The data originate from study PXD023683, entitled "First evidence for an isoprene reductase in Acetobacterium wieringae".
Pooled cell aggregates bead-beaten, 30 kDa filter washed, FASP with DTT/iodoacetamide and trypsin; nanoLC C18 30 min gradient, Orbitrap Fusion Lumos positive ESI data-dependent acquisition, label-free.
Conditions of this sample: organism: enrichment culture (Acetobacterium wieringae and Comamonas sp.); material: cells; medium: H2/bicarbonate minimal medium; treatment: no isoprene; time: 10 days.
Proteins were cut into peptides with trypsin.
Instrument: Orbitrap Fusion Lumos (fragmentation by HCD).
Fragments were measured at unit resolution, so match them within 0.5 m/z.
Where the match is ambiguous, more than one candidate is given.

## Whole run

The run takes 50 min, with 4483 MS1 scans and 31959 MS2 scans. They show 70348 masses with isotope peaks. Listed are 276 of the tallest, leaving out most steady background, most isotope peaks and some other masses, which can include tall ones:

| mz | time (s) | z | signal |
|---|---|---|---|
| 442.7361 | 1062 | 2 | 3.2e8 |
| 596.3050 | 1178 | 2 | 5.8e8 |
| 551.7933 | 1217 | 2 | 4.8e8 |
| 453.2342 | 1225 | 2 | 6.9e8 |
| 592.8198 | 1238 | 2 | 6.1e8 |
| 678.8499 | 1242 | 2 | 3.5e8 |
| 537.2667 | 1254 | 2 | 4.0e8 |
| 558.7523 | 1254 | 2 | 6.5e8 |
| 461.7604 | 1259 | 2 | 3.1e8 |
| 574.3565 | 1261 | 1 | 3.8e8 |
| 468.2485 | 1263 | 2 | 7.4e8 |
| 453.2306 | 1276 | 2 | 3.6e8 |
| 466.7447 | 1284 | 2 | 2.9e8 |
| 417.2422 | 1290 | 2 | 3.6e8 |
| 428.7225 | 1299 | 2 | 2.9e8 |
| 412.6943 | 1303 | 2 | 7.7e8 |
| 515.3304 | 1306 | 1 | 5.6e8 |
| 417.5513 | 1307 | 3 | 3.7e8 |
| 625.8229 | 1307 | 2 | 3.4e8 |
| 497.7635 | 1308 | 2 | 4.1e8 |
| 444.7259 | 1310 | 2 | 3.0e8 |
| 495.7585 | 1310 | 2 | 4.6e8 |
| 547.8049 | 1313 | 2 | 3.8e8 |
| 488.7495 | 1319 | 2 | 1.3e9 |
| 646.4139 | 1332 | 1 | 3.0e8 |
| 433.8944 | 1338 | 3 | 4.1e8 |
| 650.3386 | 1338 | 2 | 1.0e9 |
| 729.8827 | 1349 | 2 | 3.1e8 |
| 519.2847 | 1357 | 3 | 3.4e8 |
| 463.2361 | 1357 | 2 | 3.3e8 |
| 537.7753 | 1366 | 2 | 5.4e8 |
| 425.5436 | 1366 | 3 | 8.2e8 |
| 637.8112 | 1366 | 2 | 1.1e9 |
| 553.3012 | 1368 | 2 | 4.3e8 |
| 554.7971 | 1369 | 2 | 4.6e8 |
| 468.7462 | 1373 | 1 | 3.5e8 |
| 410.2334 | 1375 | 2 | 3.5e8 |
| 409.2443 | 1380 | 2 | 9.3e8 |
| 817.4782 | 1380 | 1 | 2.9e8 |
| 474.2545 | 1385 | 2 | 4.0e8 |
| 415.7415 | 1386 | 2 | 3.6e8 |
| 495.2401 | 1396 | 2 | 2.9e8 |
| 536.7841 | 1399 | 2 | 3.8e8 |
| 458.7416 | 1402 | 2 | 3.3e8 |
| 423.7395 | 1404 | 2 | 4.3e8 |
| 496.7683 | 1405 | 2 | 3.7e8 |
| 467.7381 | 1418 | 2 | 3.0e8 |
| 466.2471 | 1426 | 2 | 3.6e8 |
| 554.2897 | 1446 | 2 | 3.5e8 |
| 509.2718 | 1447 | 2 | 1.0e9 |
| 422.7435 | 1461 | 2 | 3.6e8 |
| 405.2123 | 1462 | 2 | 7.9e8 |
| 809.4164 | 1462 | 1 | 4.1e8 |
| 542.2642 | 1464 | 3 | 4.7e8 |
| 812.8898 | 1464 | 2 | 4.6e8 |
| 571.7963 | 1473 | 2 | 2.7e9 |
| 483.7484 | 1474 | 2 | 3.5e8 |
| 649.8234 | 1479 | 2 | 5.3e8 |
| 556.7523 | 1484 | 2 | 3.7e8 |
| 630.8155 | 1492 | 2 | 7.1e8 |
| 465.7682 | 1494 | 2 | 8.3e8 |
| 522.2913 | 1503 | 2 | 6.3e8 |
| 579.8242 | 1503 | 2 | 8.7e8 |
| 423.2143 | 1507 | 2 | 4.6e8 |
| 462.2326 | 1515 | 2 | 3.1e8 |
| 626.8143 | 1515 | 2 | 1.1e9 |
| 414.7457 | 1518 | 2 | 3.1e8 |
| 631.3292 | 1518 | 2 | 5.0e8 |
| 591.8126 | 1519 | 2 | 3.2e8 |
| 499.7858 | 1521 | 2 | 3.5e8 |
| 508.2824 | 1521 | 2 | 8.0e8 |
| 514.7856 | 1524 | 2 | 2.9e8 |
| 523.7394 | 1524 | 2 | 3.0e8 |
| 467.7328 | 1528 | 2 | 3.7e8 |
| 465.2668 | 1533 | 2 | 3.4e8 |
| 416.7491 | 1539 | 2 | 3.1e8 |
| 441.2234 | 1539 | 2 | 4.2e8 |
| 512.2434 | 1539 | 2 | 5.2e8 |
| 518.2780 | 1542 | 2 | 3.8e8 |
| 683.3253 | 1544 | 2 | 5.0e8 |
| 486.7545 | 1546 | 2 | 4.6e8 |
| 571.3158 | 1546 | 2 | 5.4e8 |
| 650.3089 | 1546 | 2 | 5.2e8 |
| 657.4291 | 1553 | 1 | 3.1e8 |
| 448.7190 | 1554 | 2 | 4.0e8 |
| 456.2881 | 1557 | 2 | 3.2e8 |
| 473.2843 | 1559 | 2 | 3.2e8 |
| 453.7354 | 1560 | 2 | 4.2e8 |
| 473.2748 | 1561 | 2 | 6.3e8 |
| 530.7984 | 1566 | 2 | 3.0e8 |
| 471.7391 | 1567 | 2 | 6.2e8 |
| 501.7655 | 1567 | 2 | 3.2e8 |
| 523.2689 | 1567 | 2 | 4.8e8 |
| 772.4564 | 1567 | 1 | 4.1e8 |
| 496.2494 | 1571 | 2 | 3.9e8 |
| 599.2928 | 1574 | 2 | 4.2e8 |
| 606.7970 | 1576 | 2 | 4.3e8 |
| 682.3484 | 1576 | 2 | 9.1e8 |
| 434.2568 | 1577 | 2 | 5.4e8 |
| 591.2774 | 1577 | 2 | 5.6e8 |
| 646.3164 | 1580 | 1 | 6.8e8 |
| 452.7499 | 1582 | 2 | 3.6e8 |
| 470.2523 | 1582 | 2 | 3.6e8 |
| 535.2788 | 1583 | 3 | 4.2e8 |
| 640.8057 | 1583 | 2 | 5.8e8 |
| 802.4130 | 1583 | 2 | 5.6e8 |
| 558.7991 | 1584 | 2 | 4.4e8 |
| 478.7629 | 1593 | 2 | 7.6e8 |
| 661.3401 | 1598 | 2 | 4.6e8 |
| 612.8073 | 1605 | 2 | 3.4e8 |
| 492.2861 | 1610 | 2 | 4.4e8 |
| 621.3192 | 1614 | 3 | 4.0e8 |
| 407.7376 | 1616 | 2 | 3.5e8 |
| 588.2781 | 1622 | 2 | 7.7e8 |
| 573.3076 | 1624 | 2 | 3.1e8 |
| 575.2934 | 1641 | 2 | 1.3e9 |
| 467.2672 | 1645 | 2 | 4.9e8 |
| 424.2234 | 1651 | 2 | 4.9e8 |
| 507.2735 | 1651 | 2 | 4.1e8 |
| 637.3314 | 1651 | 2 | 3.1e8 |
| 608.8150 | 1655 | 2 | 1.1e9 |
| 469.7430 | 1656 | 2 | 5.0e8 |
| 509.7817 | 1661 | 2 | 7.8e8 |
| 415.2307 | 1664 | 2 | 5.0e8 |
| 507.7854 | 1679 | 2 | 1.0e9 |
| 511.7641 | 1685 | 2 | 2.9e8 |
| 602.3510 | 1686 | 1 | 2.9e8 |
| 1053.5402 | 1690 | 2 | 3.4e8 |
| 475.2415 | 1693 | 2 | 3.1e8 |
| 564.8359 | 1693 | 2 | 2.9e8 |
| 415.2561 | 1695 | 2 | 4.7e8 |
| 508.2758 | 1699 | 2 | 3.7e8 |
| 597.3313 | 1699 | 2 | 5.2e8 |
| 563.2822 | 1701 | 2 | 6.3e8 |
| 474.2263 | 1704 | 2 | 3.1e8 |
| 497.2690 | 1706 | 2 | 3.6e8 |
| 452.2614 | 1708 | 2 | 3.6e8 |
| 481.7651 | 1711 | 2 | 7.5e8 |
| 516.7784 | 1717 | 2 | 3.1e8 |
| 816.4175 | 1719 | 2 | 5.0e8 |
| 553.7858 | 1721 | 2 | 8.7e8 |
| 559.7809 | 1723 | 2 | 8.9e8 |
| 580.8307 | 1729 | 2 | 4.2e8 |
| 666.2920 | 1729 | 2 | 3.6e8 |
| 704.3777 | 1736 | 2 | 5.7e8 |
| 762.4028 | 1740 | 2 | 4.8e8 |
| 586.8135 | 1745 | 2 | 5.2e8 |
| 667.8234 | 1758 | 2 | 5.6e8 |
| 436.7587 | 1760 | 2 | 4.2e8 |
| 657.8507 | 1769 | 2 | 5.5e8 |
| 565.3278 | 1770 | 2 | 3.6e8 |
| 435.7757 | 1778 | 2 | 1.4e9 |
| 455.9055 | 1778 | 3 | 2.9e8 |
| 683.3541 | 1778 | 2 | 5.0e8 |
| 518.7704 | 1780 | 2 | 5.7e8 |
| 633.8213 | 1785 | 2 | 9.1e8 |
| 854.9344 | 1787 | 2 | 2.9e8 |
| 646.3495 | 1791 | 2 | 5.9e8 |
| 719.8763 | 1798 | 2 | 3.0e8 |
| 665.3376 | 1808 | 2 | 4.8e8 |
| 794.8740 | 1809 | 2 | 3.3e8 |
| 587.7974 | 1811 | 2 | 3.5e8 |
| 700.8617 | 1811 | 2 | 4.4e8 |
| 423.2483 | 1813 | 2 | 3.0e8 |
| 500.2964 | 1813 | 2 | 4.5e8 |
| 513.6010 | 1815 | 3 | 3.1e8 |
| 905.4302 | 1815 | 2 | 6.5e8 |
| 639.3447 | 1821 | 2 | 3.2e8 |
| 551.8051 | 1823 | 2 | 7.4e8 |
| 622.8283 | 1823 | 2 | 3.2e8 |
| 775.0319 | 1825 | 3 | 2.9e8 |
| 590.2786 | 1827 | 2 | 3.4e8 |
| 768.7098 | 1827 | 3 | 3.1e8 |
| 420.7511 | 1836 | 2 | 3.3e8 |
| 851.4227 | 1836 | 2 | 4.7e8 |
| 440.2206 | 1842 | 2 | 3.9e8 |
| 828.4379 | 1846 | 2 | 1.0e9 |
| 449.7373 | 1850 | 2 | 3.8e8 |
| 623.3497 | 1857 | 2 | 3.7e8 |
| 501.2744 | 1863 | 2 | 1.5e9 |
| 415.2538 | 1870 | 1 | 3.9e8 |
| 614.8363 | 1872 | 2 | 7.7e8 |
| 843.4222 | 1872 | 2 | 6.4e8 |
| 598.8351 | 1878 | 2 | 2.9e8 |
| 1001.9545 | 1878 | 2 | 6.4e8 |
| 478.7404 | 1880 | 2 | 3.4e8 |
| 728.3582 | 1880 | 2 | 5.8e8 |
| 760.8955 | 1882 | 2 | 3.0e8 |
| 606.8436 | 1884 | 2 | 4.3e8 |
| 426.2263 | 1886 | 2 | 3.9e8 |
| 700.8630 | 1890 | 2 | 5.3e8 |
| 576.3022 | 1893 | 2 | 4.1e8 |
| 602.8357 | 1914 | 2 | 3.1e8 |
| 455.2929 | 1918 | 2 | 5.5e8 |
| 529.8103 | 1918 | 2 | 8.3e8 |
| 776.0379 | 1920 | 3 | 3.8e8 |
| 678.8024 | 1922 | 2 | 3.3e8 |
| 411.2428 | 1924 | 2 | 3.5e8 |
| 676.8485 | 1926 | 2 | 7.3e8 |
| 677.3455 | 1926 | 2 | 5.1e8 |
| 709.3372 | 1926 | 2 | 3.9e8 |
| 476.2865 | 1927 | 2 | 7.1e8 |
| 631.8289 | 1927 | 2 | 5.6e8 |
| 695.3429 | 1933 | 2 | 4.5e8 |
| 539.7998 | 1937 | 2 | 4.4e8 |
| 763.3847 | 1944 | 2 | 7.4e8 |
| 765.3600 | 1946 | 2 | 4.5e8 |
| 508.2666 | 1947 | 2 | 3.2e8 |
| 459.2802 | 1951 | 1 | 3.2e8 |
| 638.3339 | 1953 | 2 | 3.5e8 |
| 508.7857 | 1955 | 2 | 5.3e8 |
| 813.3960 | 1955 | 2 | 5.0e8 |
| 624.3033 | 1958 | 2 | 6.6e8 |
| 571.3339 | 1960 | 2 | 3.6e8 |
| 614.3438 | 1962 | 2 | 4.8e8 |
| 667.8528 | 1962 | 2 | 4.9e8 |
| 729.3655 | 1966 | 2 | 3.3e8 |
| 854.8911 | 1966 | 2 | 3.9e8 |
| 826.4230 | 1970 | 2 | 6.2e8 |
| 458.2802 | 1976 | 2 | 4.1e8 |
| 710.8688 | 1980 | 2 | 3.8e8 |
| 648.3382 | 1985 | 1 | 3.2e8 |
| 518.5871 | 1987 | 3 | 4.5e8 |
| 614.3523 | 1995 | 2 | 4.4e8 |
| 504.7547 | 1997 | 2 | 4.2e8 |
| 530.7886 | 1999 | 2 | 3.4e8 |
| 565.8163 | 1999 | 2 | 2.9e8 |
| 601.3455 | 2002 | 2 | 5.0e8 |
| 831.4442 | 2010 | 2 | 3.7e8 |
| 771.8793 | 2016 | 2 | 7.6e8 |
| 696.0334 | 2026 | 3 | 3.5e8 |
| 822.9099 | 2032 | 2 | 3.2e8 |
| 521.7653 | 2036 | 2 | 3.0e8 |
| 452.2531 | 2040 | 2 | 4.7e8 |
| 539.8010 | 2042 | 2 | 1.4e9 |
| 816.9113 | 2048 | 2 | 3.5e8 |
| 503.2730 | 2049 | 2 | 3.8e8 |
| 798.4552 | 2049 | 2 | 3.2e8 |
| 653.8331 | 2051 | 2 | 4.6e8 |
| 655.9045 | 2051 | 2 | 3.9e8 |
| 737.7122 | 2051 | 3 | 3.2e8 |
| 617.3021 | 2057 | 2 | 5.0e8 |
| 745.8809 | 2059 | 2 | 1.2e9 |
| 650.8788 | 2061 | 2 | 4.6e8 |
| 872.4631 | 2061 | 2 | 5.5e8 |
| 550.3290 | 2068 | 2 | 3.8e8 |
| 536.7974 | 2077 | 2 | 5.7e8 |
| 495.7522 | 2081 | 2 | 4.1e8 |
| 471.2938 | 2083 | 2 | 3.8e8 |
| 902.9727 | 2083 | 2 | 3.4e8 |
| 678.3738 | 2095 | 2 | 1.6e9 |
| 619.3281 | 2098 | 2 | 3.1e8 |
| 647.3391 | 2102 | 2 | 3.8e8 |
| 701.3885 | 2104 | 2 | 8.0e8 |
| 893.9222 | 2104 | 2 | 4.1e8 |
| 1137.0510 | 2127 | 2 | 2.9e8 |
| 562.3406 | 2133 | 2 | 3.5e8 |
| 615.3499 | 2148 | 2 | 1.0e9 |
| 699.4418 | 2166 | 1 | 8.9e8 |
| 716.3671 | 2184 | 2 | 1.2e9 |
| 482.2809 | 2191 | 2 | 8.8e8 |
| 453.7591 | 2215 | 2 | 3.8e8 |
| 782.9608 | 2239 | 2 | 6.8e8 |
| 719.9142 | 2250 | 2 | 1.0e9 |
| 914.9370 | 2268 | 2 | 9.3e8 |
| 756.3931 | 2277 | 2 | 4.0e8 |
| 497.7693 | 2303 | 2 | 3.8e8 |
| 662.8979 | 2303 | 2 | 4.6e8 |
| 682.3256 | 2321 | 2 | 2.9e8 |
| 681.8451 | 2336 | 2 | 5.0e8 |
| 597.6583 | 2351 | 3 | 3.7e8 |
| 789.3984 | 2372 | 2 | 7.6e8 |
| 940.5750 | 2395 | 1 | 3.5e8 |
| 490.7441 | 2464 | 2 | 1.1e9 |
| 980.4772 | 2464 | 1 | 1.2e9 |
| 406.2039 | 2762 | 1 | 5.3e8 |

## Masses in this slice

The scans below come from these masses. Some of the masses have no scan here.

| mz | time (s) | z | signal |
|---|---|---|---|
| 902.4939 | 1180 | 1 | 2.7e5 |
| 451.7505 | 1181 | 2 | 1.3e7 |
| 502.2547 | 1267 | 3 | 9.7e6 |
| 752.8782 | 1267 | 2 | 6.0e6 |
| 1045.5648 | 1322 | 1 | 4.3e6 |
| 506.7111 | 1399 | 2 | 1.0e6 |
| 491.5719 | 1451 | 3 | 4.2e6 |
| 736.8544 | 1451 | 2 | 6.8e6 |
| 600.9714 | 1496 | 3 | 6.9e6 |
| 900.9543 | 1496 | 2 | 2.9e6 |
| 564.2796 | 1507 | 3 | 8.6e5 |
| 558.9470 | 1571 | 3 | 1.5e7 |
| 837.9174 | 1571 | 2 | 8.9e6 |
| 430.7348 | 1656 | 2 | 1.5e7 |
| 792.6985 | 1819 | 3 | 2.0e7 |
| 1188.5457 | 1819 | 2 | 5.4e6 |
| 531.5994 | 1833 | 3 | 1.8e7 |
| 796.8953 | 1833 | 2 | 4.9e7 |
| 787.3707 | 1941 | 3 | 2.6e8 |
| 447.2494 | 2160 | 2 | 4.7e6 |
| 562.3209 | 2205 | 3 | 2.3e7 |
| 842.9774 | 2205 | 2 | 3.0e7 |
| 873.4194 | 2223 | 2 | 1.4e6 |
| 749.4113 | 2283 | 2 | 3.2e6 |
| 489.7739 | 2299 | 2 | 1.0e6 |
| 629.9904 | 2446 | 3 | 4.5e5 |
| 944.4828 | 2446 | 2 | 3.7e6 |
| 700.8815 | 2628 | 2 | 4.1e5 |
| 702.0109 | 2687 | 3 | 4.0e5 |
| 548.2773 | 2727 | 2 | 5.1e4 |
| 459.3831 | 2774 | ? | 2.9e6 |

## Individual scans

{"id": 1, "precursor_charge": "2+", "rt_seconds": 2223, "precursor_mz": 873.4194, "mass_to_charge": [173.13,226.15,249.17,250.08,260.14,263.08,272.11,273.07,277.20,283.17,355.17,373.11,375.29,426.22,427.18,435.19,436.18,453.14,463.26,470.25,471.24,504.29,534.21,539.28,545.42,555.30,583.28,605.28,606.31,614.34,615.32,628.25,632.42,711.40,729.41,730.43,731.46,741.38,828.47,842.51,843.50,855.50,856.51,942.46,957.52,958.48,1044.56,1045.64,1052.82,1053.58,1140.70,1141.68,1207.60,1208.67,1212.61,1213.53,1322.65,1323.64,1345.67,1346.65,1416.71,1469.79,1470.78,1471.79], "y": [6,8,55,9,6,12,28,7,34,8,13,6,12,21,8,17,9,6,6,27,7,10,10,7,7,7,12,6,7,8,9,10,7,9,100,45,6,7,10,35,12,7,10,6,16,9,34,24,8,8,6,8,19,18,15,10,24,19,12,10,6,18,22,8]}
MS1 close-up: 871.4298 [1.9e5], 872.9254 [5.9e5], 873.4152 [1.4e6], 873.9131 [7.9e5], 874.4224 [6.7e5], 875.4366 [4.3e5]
Peak annotations: 249.17 = a2, 277.20 = b2, 375.29 = y3, 470.25 = y8-H2O 2+, 504.29 = y4, 539.28 = b4, 614.34 = y5-H2O, 615.32 = y5-NH3, 632.42 = y5, 711.40 = y6-H2O, 729.41 = y6, 730.43 = y6 13C, 842.51 = y7, 843.50 = y7 13C, 957.52 = y8, 958.48 = y8 13C, 1044.56 = y9, 1045.64 = y9 13C, 1207.60 = y10, 1208.67 = y10 13C, 1322.65 = y11, 1323.64 = y11 13C, 1469.79 = y12
Best candidate: LYFDYSDLPQEDLK (prob. 99%)

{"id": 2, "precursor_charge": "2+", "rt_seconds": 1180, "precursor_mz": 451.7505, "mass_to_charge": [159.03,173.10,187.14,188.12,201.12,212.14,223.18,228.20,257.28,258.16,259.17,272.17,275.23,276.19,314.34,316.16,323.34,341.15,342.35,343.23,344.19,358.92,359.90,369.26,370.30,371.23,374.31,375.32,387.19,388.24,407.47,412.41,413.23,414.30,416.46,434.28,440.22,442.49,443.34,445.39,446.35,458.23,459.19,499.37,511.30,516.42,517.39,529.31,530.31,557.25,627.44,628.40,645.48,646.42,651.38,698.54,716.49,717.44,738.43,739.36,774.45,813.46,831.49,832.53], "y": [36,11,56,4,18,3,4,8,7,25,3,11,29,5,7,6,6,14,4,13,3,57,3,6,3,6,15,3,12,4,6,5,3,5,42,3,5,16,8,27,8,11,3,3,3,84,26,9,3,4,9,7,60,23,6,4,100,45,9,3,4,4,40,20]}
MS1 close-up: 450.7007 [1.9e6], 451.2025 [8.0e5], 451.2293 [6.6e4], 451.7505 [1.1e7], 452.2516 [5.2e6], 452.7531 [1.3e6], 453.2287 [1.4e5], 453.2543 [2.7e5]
Peak annotations: 159.03 = a2, 187.14 = b2, 223.18 = y4 2+, 257.28 = y2-H2O, 258.16 = b3, 275.23 = y2, 323.34 = y6 2+, 358.92 = y7 2+, 369.26 = b4-H2O, 374.31 = y3, 375.32 = y3 13C, 387.19 = b4, 388.24 = b4 13C, 416.46 = y8 2+, 440.22 = b5-H2O, 445.39 = y4, 446.35 = y4 13C, 458.23 = b5, 459.19 = b5 13C, 499.37 = y5-NH3, 511.30 = b6-H2O, 516.42 = y5, 517.39 = y5 13C, 529.31 = b6, 530.31 = b6 13C, 627.44 = y6-H2O, 645.48 = y6, 646.42 = y6 13C, 698.54 = y7-H2O, 716.49 = y7, 717.44 = y7 13C, 738.43 = b8-H2O, 813.46 = y8-H2O, 831.49 = y8, 832.53 = y8 13C
Best candidate: ADAEAAVKK (prob. 99%)

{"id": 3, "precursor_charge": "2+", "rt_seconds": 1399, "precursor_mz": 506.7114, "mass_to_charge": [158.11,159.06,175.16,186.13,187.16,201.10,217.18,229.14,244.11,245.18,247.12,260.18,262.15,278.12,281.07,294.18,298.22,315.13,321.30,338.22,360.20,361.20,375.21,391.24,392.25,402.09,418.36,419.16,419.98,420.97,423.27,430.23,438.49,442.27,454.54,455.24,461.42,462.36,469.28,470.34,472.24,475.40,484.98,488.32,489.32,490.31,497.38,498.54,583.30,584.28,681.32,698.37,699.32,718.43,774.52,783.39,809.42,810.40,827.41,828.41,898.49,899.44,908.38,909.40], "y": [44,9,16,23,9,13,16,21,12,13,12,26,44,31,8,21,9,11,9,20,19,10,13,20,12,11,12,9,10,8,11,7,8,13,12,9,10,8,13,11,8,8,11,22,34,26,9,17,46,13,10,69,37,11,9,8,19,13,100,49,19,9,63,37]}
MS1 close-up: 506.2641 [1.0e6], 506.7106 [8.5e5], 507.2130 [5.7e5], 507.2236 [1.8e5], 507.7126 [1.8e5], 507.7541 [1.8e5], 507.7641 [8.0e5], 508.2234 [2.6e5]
Peak annotations: 158.11 = a2, 175.16 = y1, 186.13 = b2, 298.22 = b3-NH3, 315.13 = b3, 338.22 = y2, 430.23 = b4, 469.28 = y3, 583.30 = y4, 584.28 = y4 13C, 681.32 = y5-NH3, 698.37 = y5, 699.32 = y5 13C, 827.41 = y6, 828.41 = y6 13C, 898.49 = y7, 899.44 = y7 13C
Best candidate: NAEDNMYR (prob. 99%)

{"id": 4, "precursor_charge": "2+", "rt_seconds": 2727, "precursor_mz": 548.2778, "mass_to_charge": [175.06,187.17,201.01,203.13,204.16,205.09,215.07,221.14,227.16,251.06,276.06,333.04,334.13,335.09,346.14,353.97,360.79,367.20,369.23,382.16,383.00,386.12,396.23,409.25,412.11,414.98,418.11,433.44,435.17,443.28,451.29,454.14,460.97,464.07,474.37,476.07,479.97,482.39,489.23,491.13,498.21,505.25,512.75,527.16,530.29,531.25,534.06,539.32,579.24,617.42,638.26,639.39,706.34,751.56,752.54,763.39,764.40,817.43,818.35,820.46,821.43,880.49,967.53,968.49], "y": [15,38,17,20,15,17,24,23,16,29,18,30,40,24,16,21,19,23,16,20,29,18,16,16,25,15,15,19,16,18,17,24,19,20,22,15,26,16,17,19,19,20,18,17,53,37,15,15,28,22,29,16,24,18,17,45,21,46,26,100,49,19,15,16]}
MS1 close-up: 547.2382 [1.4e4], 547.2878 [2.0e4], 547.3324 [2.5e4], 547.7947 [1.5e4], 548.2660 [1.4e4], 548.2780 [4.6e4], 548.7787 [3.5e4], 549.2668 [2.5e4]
Peak annotations: 204.16 = y2, 276.06 = b3, 333.04 = b4, 367.20 = y3, 382.16 = y7 2+, 539.32 = precursor-H2O 2+, 706.34 = y6, 763.39 = y7, 764.40 = y7 13C, 820.46 = y8, 821.43 = y8 13C, 967.53 = y9
Best candidate: GAFGGPELYGK (prob. 99%)

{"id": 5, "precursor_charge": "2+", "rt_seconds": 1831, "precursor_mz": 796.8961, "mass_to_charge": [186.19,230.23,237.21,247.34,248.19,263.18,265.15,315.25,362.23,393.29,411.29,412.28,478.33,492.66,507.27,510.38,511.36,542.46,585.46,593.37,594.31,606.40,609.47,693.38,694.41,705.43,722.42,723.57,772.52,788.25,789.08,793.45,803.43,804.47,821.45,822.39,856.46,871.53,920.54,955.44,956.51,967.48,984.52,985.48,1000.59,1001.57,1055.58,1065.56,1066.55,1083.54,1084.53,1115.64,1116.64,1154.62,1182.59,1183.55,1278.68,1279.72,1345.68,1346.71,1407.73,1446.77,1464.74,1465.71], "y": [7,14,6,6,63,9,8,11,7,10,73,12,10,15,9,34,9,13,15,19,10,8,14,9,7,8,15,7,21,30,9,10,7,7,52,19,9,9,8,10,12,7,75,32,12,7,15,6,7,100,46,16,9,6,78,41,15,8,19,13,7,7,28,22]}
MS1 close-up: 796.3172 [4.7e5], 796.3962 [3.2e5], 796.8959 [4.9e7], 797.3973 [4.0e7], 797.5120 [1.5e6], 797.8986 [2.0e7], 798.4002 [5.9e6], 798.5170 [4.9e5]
Peak annotations: 186.19 = b2, 230.23 = y2-H2O, 248.19 = y2, 315.25 = b3, 393.29 = y3-H2O, 411.29 = y3, 412.28 = y3 13C, 478.33 = b4, 510.38 = y4, 511.36 = y4 13C, 542.46 = b9 2+, 593.37 = b5, 609.47 = y5, 705.43 = b6-NH3, 722.42 = b6, 723.57 = b6 13C, 772.52 = y6, 788.25 = precursor-H2O 2+, 793.45 = a7, 803.43 = b7-H2O, 821.45 = b7, 822.39 = b7 13C, 871.53 = y7, 956.51 = a8, 967.48 = b8-NH3, 984.52 = b8, 985.48 = b8 13C, 1000.59 = y8, 1001.57 = y8 13C, 1055.58 = a9, 1065.56 = b9-H2O, 1066.55 = b9-NH3, 1083.54 = b9, 1084.53 = b9 13C, 1115.64 = y9, 1116.64 = y9 13C, 1154.62 = a10, 1182.59 = b10, 1183.55 = b10 13C, 1278.68 = y10, 1279.72 = y10 13C, 1345.68 = b11, 1346.71 = b11 13C, 1407.73 = y11, 1464.74 = y12, 1465.71 = y12 13C
Best candidate: KGEYDEVYVVYTK (prob. 99%)

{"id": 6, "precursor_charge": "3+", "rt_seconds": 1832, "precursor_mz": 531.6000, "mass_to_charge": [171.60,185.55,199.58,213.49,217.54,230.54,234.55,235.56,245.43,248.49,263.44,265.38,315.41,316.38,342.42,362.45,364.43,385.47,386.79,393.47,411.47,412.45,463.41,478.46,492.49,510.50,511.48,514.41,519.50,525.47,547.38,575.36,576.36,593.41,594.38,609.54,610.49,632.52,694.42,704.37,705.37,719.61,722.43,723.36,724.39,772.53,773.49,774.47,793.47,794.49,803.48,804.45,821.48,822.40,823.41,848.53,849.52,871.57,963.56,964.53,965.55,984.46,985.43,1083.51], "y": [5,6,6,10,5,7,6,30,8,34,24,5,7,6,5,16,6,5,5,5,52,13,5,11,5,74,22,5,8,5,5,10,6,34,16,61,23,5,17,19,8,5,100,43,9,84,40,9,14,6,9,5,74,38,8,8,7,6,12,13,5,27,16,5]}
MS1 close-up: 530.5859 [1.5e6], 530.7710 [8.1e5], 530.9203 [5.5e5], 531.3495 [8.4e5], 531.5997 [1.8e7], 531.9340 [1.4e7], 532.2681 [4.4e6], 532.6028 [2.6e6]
The same neutral mass as scan 5, at another charge and at about the same time. The peaks in common include scan 5's b7, b8, b9, y2, y4, y5, y6 and y7.
Peak annotations: 248.49 = y2, 315.41 = b3, 386.79 = y6 2+, 411.47 = b7 2+ or y3, 478.46 = b4, 510.50 = y4, 511.48 = y4 13C, 575.36 = b5-H2O, 593.41 = b5, 594.38 = b5 13C, 609.54 = y5, 610.49 = y5 13C, 704.37 = y11 2+ or b6-H2O, 722.43 = b6, 723.36 = b6 13C, 772.53 = y6, 773.49 = y6 13C, 803.48 = b7-H2O, 821.48 = b7, 822.40 = b7 13C, 871.57 = y7, 984.46 = b8, 985.43 = b8 13C, 1083.51 = b9
Best candidate: KGEYDEVYVVYTK (prob. 99%)

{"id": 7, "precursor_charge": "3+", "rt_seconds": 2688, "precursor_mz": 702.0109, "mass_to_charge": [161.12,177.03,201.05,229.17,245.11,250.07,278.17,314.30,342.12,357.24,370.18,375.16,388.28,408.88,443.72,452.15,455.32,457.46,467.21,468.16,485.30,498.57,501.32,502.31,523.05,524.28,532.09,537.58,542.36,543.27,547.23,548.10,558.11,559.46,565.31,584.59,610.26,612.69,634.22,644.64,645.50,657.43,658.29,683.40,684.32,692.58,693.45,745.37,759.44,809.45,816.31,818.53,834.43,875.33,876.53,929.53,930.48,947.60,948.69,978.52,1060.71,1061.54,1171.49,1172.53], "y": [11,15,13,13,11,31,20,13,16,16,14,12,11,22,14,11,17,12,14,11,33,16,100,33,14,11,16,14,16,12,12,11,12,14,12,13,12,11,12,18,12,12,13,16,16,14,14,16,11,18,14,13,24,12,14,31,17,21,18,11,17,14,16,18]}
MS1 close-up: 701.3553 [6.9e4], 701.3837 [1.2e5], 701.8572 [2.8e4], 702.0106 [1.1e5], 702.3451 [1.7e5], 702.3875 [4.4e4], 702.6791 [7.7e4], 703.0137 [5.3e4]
Peak annotations: -
Best candidate: no peptide assigned

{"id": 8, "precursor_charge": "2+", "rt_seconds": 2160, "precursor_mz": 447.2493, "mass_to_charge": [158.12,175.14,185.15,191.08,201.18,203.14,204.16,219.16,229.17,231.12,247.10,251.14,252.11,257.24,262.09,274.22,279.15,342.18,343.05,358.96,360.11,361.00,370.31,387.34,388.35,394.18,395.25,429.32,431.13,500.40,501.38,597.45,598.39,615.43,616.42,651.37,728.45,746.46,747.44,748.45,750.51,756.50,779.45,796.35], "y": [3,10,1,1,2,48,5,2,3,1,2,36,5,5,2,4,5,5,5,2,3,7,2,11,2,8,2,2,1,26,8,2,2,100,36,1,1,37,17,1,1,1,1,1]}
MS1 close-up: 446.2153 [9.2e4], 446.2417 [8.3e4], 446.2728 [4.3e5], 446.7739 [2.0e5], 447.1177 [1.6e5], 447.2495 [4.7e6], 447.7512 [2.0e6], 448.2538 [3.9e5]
Peak annotations: 158.12 = y1-NH3, 175.14 = y1, 251.14 = a2, 257.24 = y2-NH3, 274.22 = y2, 279.15 = b2, 370.31 = y3-NH3, 387.34 = y3, 388.35 = y3 13C, 394.18 = b3, 395.25 = b3 13C, 500.40 = y4, 501.38 = y4 13C, 598.39 = y5-NH3, 615.43 = y5, 616.42 = y5 13C, 746.46 = y6, 747.44 = y6 13C
Best candidate: FMDLIVR (prob. 99%)

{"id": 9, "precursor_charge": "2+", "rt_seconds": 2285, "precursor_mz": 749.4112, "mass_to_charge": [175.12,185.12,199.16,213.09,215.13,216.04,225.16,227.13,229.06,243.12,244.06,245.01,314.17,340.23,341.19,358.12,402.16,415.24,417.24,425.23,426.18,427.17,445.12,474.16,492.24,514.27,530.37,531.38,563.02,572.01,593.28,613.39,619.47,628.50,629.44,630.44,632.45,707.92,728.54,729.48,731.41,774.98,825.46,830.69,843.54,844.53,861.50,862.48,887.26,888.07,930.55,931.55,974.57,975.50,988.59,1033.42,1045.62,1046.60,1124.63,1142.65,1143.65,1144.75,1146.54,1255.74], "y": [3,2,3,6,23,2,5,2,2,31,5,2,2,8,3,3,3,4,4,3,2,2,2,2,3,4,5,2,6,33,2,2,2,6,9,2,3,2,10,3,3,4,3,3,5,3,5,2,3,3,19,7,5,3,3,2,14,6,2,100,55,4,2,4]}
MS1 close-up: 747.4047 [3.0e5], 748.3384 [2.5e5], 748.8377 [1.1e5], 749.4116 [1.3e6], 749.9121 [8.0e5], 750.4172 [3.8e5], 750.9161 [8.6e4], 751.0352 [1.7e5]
Peak annotations: 175.12 = y1, 215.13 = a2, 225.16 = b2-H2O, 243.12 = b2, 417.24 = y3, 425.23 = a4, 530.37 = y4, 531.38 = y4 13C, 572.01 = y10 2+, 628.50 = y11 2+, 629.44 = y5, 630.44 = y5 13C, 728.54 = y6, 729.48 = y6 13C, 825.46 = y7-H2O, 843.54 = y7, 844.53 = y7 13C, 930.55 = y8, 931.55 = y8 13C, 1045.62 = y9, 1046.60 = y9 13C, 1124.63 = y10-H2O, 1142.65 = y10, 1143.65 = y10 13C, 1255.74 = y11
Best candidate: ELIPDSDVVLLER (prob. 99%)

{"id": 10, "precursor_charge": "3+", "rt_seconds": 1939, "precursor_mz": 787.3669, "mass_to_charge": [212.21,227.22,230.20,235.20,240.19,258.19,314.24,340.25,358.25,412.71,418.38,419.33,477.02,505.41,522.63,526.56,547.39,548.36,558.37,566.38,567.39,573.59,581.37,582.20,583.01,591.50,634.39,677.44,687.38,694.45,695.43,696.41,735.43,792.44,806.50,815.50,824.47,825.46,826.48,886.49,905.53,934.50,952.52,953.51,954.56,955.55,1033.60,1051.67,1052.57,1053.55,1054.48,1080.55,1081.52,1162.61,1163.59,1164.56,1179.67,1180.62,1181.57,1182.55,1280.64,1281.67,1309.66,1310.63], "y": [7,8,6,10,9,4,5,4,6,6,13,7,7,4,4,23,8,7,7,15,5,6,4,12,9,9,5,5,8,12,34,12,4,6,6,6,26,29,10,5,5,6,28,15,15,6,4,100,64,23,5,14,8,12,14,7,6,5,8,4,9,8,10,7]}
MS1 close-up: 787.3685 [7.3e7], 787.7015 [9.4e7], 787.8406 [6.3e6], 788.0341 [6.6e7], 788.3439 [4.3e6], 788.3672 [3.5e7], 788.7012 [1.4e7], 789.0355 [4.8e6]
Peak annotations: 235.20 = b2, 314.24 = b3-H2O, 418.38 = y4, 419.33 = b4, 526.56 = y9 2+, 547.39 = y5, 566.38 = b5, 567.39 = b5 13C, 581.37 = y10-H2O 2+, 591.50 = b10 2+, 694.45 = y6, 695.43 = b6, 696.41 = b6 13C, 806.50 = b7-H2O, 824.47 = b7, 825.46 = y7, 826.48 = y7 13C, 934.50 = b8-H2O, 952.52 = b8, 953.51 = b8 13C, 954.56 = y8, 955.55 = y8 13C, 1033.60 = y9-H2O, 1051.67 = y9, 1052.57 = y9 13C, 1080.55 = b9, 1081.52 = b9 13C, 1162.61 = y10-NH3, 1163.59 = b10-H2O, 1179.67 = y10, 1180.62 = y10 13C, 1181.57 = b10, 1182.55 = b10 13C, 1280.64 = y11, 1281.67 = y11 13C, 1309.66 = b11, 1310.63 = b11 13C
Best candidate: HPPSFEEQQTQPEMFETGIK (prob. 99%)

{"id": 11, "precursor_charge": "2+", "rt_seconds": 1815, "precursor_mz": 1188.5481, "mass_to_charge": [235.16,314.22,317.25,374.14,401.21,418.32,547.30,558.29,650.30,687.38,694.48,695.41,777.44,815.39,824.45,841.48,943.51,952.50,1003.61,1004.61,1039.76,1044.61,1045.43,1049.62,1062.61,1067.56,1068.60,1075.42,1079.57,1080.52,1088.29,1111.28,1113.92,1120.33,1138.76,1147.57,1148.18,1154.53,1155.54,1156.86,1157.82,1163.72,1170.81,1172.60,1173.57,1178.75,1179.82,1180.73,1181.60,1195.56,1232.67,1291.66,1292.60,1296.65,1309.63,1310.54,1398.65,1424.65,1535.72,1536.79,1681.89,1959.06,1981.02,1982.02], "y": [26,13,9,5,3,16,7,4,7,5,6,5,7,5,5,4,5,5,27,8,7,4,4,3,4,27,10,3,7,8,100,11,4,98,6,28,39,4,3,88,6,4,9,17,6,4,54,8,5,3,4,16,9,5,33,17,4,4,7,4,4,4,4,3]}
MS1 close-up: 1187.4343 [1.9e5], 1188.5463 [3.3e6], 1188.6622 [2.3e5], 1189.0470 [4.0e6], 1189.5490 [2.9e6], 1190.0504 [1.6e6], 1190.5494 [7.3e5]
Relative to scan 10, the neutral mass is about 16.00 Da heavier. Shared peaks include that scan's b2, b9, b10, b11, y4, y5 and y6. Moved by the same mass: that scan's y7 to 841.48, y9 to 1067.56, y10 to 1195.56, y11 to 1296.65.
Peak annotations: 235.16 = b2, 314.22 = b3-H2O, 317.25 = y3, 401.21 = b4-H2O, 418.32 = y4, 547.30 = y5, 694.48 = y6, 841.48 = y7, 1049.62 = y9-H2O, 1067.56 = y9, 1068.60 = y9 13C, 1080.52 = b9, 1111.28 = y19-H2O 2+, 1120.33 = y19 2+, 1179.82 = precursor-H2O 2+, 1181.60 = b10, 1195.56 = y10, 1291.66 = b11-H2O, 1296.65 = y11, 1309.63 = b11, 1310.54 = b11 13C, 1424.65 = y12, 1681.89 = y14
Best candidate: HPPSFEEQQTQPEM[Oxidation]FETGIK (prob. 99%)

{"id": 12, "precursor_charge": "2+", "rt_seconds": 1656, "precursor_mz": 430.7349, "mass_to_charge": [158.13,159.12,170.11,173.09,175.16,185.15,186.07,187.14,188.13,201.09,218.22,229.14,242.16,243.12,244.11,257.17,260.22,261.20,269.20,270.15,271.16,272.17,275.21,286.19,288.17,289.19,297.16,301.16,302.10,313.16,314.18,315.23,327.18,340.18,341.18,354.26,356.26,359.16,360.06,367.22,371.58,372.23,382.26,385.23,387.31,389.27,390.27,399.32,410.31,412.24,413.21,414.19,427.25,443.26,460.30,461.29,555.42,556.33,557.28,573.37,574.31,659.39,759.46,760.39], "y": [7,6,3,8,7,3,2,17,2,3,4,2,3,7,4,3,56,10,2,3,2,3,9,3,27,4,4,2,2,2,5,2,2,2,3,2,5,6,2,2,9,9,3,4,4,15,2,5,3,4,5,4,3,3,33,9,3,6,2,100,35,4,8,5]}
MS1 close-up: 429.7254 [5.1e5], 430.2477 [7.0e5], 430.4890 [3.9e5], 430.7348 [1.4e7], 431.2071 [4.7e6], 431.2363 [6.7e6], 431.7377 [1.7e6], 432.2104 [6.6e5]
Peak annotations: 218.22 = y2, 257.17 = y3-H2O, 260.22 = a2, 270.15 = b2-H2O, 275.21 = y3, 288.17 = b2, 372.23 = y4-NH3, 389.27 = y4, 390.27 = y4 13C, 443.26 = y5-NH3, 460.30 = y5, 461.29 = y5 13C, 556.33 = y6-NH3, 557.28 = y6-NH3 13C, 573.37 = y6, 574.31 = y6 13C, 759.46 = y7, 760.39 = y7 13C
Best candidate: TWLANGAK (prob. 90%)

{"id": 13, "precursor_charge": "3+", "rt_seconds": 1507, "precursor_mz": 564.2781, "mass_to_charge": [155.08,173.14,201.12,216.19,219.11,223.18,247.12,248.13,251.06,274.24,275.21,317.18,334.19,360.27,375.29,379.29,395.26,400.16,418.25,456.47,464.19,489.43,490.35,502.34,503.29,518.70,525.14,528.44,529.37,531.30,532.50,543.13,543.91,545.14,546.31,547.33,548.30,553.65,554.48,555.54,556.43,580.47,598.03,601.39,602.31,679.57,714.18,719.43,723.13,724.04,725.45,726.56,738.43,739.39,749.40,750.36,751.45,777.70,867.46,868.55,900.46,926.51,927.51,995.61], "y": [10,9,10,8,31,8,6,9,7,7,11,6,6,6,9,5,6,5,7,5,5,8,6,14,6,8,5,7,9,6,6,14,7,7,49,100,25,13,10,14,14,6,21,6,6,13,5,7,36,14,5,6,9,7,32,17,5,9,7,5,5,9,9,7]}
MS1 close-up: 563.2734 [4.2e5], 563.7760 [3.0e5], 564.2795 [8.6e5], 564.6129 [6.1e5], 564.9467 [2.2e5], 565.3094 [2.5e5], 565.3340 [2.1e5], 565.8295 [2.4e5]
Peak annotations: 201.12 = y2-NH3, 219.11 = a2, 223.18 = y5 2+, 247.12 = b2, 275.21 = y3, 334.19 = b3, 375.29 = y11 3+, 502.34 = y6, 503.29 = y6 13C, 598.03 = y12 2+, 601.39 = y7, 679.57 = y13 2+, 723.13 = y14 2+, 738.43 = y8, 867.46 = y9, 995.61 = y10
Best candidate: M[Oxidation]VSYAQQEHVGAVGAK (prob. 99%)

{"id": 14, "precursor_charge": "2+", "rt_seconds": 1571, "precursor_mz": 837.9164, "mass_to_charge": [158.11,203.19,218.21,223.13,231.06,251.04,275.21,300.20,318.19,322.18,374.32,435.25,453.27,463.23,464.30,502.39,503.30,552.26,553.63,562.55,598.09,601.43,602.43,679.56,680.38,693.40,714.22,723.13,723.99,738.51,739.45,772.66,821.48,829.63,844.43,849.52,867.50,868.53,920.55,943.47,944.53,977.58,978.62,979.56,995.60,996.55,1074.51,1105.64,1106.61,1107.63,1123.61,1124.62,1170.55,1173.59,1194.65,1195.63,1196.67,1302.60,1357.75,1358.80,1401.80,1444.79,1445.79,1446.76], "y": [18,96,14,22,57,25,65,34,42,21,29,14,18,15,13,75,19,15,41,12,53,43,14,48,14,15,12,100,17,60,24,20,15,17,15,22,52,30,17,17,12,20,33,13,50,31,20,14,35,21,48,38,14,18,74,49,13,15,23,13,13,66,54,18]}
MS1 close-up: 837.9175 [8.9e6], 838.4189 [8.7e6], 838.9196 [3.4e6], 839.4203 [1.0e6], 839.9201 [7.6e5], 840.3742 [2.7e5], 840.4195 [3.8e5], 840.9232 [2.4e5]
Relative to scan 13, the neutral mass is about 15.99 Da lighter. The peaks in common include that scan's y6, y7, y8, y9, y10, y12 2+, y13 2+ and y14 2+. Moved by the same mass: that scan's b2 to 231.06, b3 to 318.19.
Peak annotations: 203.19 = a2, 218.21 = y2, 231.06 = b2, 275.21 = y3, 300.20 = b3-H2O, 318.19 = b3, 374.32 = y4, 453.27 = a4, 463.23 = b4-H2O, 502.39 = y6, 503.30 = y6 13C, 552.26 = b5, 562.55 = y11 2+, 598.09 = y12 2+, 601.43 = y7, 602.43 = y7 13C, 679.56 = y13 2+, 680.38 = b6, 723.13 = y14 2+, 738.51 = y8, 739.45 = y8 13C, 772.66 = y15 2+, 849.52 = y9-H2O, 867.50 = y9, 868.53 = y9 13C, 977.58 = y10-H2O, 995.60 = y10, 996.55 = y10 13C, 1074.51 = b9, 1105.64 = y11-H2O, 1106.61 = y11-NH3, 1107.63 = y11-NH3 13C, 1123.61 = y11, 1124.62 = y11 13C, 1173.59 = b10, 1194.65 = y12, 1195.63 = y12 13C, 1357.75 = y13, 1358.80 = y13 13C, 1444.79 = y14, 1445.79 = y14 13C
Best candidate: MVSYAQQEHVGAVGAK (prob. 99%)

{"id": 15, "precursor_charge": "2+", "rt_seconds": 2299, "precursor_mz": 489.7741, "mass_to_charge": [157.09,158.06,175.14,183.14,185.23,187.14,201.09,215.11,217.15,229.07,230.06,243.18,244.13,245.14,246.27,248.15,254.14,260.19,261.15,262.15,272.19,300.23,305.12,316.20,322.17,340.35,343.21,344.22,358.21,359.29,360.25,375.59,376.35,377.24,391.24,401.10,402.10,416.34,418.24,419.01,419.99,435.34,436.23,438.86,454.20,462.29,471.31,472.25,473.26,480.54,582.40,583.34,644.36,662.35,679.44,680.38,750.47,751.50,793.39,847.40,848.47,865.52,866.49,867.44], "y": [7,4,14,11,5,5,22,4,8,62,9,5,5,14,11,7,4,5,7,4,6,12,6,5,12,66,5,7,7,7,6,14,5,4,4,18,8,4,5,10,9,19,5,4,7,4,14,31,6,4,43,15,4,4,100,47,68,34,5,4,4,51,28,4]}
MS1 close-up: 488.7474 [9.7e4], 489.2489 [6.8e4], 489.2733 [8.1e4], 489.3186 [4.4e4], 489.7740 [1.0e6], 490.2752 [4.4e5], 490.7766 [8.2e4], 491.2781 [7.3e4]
Peak annotations: 157.09 = y1-H2O, 175.14 = y1, 201.09 = a2, 229.07 = b2, 272.19 = a3, 300.23 = b3, 305.12 = y2-NH3, 322.17 = y2, 340.35 = y5 2+, 418.24 = y3-NH3, 435.34 = y3, 436.23 = y3 13C, 582.40 = y4, 583.34 = y4 13C, 662.35 = y5-NH3, 679.44 = y5, 680.38 = y5 13C, 750.47 = y6, 751.50 = y6 13C, 847.40 = y7-H2O, 865.52 = y7, 866.49 = y7 13C
Best candidate: LDAPFIFR (prob. 99%)

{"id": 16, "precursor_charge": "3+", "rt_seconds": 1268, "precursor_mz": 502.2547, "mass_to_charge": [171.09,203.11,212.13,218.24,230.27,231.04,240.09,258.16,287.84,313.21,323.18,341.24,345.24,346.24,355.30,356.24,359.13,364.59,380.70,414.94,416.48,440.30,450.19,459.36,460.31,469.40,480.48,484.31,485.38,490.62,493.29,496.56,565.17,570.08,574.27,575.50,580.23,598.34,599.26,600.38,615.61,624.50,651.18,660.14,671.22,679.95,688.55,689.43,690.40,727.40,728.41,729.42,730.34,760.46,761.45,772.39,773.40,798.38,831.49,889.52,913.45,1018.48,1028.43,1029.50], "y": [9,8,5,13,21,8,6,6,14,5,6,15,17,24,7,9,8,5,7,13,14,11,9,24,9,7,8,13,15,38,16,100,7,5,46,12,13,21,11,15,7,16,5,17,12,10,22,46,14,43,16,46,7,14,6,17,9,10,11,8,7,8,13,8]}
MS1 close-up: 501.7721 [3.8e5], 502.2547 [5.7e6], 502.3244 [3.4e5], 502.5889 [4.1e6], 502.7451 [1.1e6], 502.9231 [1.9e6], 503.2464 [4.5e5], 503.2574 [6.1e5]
Peak annotations: 218.24 = y2, 230.27 = y4 2+ or a3, 240.09 = b3-H2O, 258.16 = b3, 287.84 = y5 2+, 341.24 = b4-H2O, 345.24 = y6 2+, 346.24 = y3, 359.13 = b4, 380.70 = y7 2+, 440.30 = y12 3+, 459.36 = y4, 460.31 = y4 13C, 496.56 = precursor-H2O 3+, 574.27 = y5 or y10 2+, 580.23 = b11 2+, 598.34 = b6-H2O, 624.50 = y11 2+, 660.14 = y12 2+, 688.55 = y13 2+, 689.43 = y6, 690.40 = y6 13C, 727.40 = b7-H2O, 728.41 = b7-H2O 13C, 760.46 = y7, 761.45 = y7 13C, 798.38 = b8-H2O, 889.52 = y8, 913.45 = b9-H2O, 1018.48 = y9, 1028.43 = b10-H2O, 1029.50 = b10-H2O 13C
Best candidate: EGATKEEADDIKAK (prob. 99%)

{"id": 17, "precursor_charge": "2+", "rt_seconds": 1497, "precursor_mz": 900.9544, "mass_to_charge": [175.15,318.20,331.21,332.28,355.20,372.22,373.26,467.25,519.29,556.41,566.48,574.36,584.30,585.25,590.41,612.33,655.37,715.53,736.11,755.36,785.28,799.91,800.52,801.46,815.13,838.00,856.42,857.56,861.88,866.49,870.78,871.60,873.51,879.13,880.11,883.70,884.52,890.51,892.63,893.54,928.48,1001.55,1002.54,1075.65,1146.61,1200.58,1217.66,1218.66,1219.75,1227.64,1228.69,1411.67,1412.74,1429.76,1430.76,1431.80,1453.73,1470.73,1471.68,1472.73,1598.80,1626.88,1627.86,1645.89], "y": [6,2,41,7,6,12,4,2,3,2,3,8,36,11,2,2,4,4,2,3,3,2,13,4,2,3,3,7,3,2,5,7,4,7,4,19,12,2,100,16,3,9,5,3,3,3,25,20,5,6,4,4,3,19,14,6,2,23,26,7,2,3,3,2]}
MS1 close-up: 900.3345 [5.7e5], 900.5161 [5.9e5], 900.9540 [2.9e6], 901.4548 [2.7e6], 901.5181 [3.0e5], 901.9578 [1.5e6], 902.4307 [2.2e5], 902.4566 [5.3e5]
Peak annotations: 175.15 = y1, 331.21 = y3, 355.20 = b3-NH3, 372.22 = b3, 373.26 = b3 13C, 574.36 = y5, 584.30 = b5, 585.25 = b5 13C, 655.37 = b6, 715.53 = y13 2+, 800.52 = y7, 801.46 = y7 13C, 856.42 = b8-NH3, 873.51 = b8, 928.48 = y8, 1001.55 = b9, 1002.54 = b9 13C, 1075.65 = y9, 1146.61 = y10, 1200.58 = y11-NH3, 1217.66 = y11, 1218.66 = y11 13C, 1227.64 = b11, 1228.69 = b11 13C, 1411.67 = y13-H2O, 1429.76 = y13, 1430.76 = y13 13C, 1453.73 = b13-NH3, 1470.73 = b13, 1471.68 = b13 13C, 1598.80 = a15, 1626.88 = b15, 1627.86 = b15 13C
Best candidate: NTRPDAAFKPEQDGVR (prob. 99%)

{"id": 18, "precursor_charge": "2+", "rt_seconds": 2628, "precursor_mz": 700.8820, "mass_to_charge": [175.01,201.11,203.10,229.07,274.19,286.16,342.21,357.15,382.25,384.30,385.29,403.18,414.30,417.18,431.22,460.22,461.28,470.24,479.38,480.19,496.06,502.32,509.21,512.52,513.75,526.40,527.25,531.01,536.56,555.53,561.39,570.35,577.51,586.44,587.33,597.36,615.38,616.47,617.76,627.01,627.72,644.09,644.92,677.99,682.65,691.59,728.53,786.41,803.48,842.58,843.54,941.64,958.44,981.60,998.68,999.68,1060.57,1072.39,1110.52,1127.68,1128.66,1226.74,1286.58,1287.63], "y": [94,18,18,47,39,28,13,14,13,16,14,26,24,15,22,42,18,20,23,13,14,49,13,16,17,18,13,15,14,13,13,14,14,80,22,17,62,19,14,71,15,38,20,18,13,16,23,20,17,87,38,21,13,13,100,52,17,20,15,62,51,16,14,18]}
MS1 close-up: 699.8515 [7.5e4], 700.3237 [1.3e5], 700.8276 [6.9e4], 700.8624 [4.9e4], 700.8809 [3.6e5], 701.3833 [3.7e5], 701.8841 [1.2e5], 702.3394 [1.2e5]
Peak annotations: 175.01 = b1, 274.19 = b2, 403.18 = b3, 414.30 = y4-NH3, 431.22 = y4, 460.22 = b4, 461.28 = b4 13C, 502.32 = y5, 615.38 = y6, 616.47 = y6 13C, 728.53 = y7, 786.41 = b7, 842.58 = y8, 843.54 = y8 13C, 941.64 = y9, 981.60 = y10-NH3, 998.68 = y10, 999.68 = y10 13C, 1127.68 = y11, 1128.66 = y11 13C, 1226.74 = y12
Best candidate: [Carbamyl]-MVEGVNILANAVK (prob. 90%)

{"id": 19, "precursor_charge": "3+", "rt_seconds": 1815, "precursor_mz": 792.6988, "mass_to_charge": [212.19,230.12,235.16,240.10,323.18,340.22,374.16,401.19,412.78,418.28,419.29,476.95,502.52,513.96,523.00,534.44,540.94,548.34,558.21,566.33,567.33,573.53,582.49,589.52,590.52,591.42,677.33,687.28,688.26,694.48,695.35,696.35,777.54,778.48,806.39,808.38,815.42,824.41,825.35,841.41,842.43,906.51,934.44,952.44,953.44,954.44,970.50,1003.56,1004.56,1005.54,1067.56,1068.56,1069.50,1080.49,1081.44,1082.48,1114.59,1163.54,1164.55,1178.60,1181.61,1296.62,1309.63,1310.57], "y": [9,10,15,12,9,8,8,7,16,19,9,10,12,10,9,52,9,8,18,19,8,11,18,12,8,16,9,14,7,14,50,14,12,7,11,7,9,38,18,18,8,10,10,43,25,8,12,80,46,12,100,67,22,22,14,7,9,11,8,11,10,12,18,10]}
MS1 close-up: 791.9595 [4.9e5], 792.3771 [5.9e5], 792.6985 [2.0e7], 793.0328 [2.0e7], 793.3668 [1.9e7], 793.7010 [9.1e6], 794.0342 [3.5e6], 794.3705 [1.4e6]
Same neutral mass as scan 11, at another charge and at about the same time. Recurring here: scan 11's b9, b10, b11, y4, y6, y7, y9 and y11.
Peak annotations: 235.16 = b2, 412.78 = b7 2+, 418.28 = y4, 476.95 = b8 2+, 534.44 = y9 2+, 540.94 = b9 2+, 548.34 = b5-H2O, 566.33 = b5, 567.33 = b5 13C, 582.49 = b10-H2O 2+, 591.42 = b10 2+, 677.33 = b6-H2O or y6-NH3, 694.48 = y6, 695.35 = b6, 696.35 = b6 13C, 806.39 = b7-H2O, 824.41 = b7, 825.35 = b7 13C, 841.41 = y7, 842.43 = y7 13C, 934.44 = b8-H2O, 952.44 = b8, 970.50 = y8, 1067.56 = y9, 1068.56 = y9 13C, 1080.49 = b9, 1081.44 = b9 13C, 1163.54 = b10-H2O, 1164.55 = b10-H2O 13C, 1178.60 = y10-NH3, 1181.61 = b10, 1296.62 = y11, 1309.63 = b11, 1310.57 = b11 13C
Best candidate: HPPSFEEQQTQPEM[Oxidation]FETGIK (prob. 99%)

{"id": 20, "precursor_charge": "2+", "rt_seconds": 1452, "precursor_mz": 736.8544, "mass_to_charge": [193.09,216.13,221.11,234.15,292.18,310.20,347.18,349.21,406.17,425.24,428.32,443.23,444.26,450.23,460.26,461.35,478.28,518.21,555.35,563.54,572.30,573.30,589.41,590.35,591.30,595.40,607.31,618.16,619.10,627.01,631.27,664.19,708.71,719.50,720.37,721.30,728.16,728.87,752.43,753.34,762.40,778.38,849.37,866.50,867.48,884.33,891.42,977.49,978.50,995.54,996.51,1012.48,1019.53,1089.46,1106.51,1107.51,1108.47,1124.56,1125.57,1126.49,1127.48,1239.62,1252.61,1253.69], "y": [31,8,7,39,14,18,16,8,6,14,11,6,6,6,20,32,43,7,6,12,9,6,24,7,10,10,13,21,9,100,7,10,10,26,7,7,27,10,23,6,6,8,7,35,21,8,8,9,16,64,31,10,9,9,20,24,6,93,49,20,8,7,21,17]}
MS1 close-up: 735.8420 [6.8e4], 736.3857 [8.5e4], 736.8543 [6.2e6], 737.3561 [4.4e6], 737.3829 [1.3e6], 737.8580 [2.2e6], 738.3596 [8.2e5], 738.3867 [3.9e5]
Peak annotations: 193.09 = a2, 216.13 = y2-H2O, 221.11 = b2, 234.15 = y2, 347.18 = y3, 349.21 = b3, 450.23 = a4, 460.26 = b4-H2O, 461.35 = y4, 478.28 = b4, 572.30 = y5-NH3, 589.41 = y5, 607.31 = b5, 627.01 = y10 2+, 708.71 = y11 2+, 721.30 = b6, 728.16 = precursor-H2O 2+, 752.43 = y6, 753.34 = y6 13C, 849.37 = y7-NH3, 866.50 = y7, 867.48 = y7 13C, 884.33 = b7, 977.49 = y8-H2O, 978.50 = y8-NH3, 995.54 = y8, 996.51 = y8 13C, 1012.48 = b8, 1106.51 = y9-H2O, 1107.51 = y9-NH3, 1124.56 = y9, 1125.57 = y9 13C, 1239.62 = b10, 1252.61 = y10, 1253.69 = y10 13C
Best candidate: GYKEENYQNLSK (prob. 99%)

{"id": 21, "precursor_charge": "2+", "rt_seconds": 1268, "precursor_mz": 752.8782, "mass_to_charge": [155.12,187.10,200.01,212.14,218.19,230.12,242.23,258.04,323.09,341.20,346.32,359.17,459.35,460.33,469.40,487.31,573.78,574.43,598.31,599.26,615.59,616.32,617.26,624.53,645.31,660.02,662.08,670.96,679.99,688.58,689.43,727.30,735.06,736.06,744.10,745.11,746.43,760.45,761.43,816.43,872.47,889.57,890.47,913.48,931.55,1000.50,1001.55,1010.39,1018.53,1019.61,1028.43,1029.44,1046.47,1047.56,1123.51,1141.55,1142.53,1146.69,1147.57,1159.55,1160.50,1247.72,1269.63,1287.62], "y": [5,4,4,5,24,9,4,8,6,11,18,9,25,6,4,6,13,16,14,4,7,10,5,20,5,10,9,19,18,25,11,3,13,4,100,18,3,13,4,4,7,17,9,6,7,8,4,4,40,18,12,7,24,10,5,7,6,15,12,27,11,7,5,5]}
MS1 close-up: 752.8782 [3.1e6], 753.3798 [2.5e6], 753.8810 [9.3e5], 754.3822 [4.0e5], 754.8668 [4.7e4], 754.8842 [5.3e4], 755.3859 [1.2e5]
Same neutral mass as scan 16, at another charge and at about the same time. Recurring here: that scan's y4, y6, y7, y8, y9, y11 2+, y12 2+ and y13 2+.
Peak annotations: 187.10 = b2, 218.19 = y2, 230.12 = a3, 258.04 = b3, 341.20 = b4-H2O, 346.32 = y3, 359.17 = b4, 459.35 = y4, 460.33 = y4 13C, 469.40 = b5-H2O, 487.31 = b5, 573.78 = y10 2+, 574.43 = y5, 598.31 = b6-H2O, 616.32 = b6, 617.26 = b6 13C, 624.53 = y11 2+, 660.02 = y12 2+, 688.58 = y13 2+, 689.43 = y6, 727.30 = b7-H2O, 744.10 = precursor-H2O 2+, 760.45 = y7, 761.43 = y7 13C, 816.43 = b8, 872.47 = y8-NH3, 889.57 = y8, 890.47 = y8 13C, 913.48 = b9-H2O, 931.55 = b9, 1000.50 = y9-H2O, 1018.53 = y9, 1019.61 = y9 13C, 1028.43 = b10-H2O, 1046.47 = b10, 1047.56 = b10 13C, 1141.55 = b11-H2O, 1146.69 = y10, 1147.57 = y10 13C, 1159.55 = b11, 1160.50 = b11 13C, 1247.72 = y11, 1269.63 = b12-H2O, 1287.62 = b12
Best candidate: EGATKEEADDIKAK (prob. 99%)

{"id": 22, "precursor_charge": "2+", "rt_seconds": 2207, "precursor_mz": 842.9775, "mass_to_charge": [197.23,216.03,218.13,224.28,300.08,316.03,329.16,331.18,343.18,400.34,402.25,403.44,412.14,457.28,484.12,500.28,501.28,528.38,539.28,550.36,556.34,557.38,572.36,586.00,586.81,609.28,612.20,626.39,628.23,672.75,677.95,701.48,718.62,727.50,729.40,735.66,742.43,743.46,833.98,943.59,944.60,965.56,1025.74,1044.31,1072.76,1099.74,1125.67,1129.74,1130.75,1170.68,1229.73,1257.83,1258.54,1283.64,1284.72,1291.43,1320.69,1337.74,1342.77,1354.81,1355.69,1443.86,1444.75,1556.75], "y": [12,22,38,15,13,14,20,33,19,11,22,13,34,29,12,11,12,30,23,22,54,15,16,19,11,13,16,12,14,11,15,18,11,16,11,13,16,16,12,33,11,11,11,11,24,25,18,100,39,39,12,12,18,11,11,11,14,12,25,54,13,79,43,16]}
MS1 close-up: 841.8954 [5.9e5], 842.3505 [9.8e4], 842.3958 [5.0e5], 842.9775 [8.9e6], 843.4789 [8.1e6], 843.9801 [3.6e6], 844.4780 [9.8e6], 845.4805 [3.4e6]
Peak annotations: 218.13 = y2, 224.28 = b2-H2O, 331.18 = y3, 343.18 = b3, 402.25 = y4, 457.28 = b4, 528.38 = a5, 539.28 = b5-NH3, 550.36 = b10 2+, 556.34 = b5, 557.38 = b5 13C, 677.95 = b13 2+, 701.48 = y7, 742.43 = b7, 833.98 = precursor-H2O 2+, 943.59 = y9, 944.60 = y9 13C, 1072.76 = y10, 1099.74 = b10, 1129.74 = y11, 1130.75 = y11 13C, 1170.68 = b11, 1283.64 = b12, 1284.72 = b12 13C, 1337.74 = b13-NH3, 1342.77 = y13, 1354.81 = b13, 1355.69 = b13 13C, 1443.86 = y14, 1444.75 = y14 13C, 1556.75 = y15
Best candidate: KITNVGELEDALALAK (prob. 99%)

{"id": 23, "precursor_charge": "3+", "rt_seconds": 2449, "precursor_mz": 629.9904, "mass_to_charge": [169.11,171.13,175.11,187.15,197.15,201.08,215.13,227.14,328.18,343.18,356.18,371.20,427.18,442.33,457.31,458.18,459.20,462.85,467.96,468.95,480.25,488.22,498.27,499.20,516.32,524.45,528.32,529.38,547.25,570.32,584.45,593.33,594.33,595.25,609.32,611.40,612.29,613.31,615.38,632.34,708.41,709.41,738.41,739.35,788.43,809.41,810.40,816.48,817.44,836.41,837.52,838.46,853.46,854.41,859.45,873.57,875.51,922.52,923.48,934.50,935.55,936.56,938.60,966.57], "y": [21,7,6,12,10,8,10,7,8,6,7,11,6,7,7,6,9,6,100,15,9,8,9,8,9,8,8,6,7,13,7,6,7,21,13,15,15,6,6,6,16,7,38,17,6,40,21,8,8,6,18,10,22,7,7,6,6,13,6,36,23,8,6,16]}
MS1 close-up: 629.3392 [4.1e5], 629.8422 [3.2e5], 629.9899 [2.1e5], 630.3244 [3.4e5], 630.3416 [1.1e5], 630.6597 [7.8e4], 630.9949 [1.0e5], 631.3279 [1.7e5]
Peak annotations: 171.13 = a2, 201.08 = y2-NH3, 328.18 = b3, 457.31 = b4, 480.25 = y4, 570.32 = b5, 595.25 = y5, 611.40 = y11 2+, 708.41 = y6, 709.41 = y6 13C, 809.41 = y7, 810.40 = y7 13C, 853.46 = b8, 854.41 = b8 13C, 922.52 = y8, 923.48 = y8 13C, 966.57 = b9
Best candidate: TPEELPEGLITIDDFAK (prob. 99%)

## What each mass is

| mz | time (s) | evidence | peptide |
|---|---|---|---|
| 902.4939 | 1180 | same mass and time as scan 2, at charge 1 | ADAEAAVKK |
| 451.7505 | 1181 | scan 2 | ADAEAAVKK |
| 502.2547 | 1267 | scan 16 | EGATKEEADDIKAK |
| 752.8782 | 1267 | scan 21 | EGATKEEADDIKAK |
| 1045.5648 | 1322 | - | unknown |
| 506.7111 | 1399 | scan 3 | NAEDNMYR |
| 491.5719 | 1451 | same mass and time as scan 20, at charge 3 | GYKEENYQNLSK |
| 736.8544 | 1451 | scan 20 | GYKEENYQNLSK |
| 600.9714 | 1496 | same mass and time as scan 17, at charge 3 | NTRPDAAFKPEQDGVR |
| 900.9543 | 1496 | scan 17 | NTRPDAAFKPEQDGVR |
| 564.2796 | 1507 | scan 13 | M[Oxidation]VSYAQQEHVGAVGAK |
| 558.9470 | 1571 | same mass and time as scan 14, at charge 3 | MVSYAQQEHVGAVGAK |
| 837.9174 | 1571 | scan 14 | MVSYAQQEHVGAVGAK |
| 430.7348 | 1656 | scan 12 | TWLANGAK |
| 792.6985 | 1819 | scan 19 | HPPSFEEQQTQPEM[Oxidation]FETGIK |
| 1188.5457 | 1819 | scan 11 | HPPSFEEQQTQPEM[Oxidation]FETGIK |
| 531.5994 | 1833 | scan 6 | KGEYDEVYVVYTK |
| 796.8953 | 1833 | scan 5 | KGEYDEVYVVYTK |
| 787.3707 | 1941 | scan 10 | HPPSFEEQQTQPEMFETGIK |
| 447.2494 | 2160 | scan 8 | FMDLIVR |
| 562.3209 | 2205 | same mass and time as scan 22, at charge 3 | KITNVGELEDALALAK |
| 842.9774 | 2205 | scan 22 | KITNVGELEDALALAK |
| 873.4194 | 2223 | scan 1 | LYFDYSDLPQEDLK |
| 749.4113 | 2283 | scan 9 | ELIPDSDVVLLER |
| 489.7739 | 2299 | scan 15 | LDAPFIFR |
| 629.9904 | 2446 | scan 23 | TPEELPEGLITIDDFAK |
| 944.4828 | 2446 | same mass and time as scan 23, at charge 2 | TPEELPEGLITIDDFAK |
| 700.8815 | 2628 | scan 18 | [Carbamyl]-MVEGVNILANAVK |
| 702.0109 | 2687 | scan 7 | unknown |
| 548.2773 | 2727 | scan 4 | GAFGGPELYGK |
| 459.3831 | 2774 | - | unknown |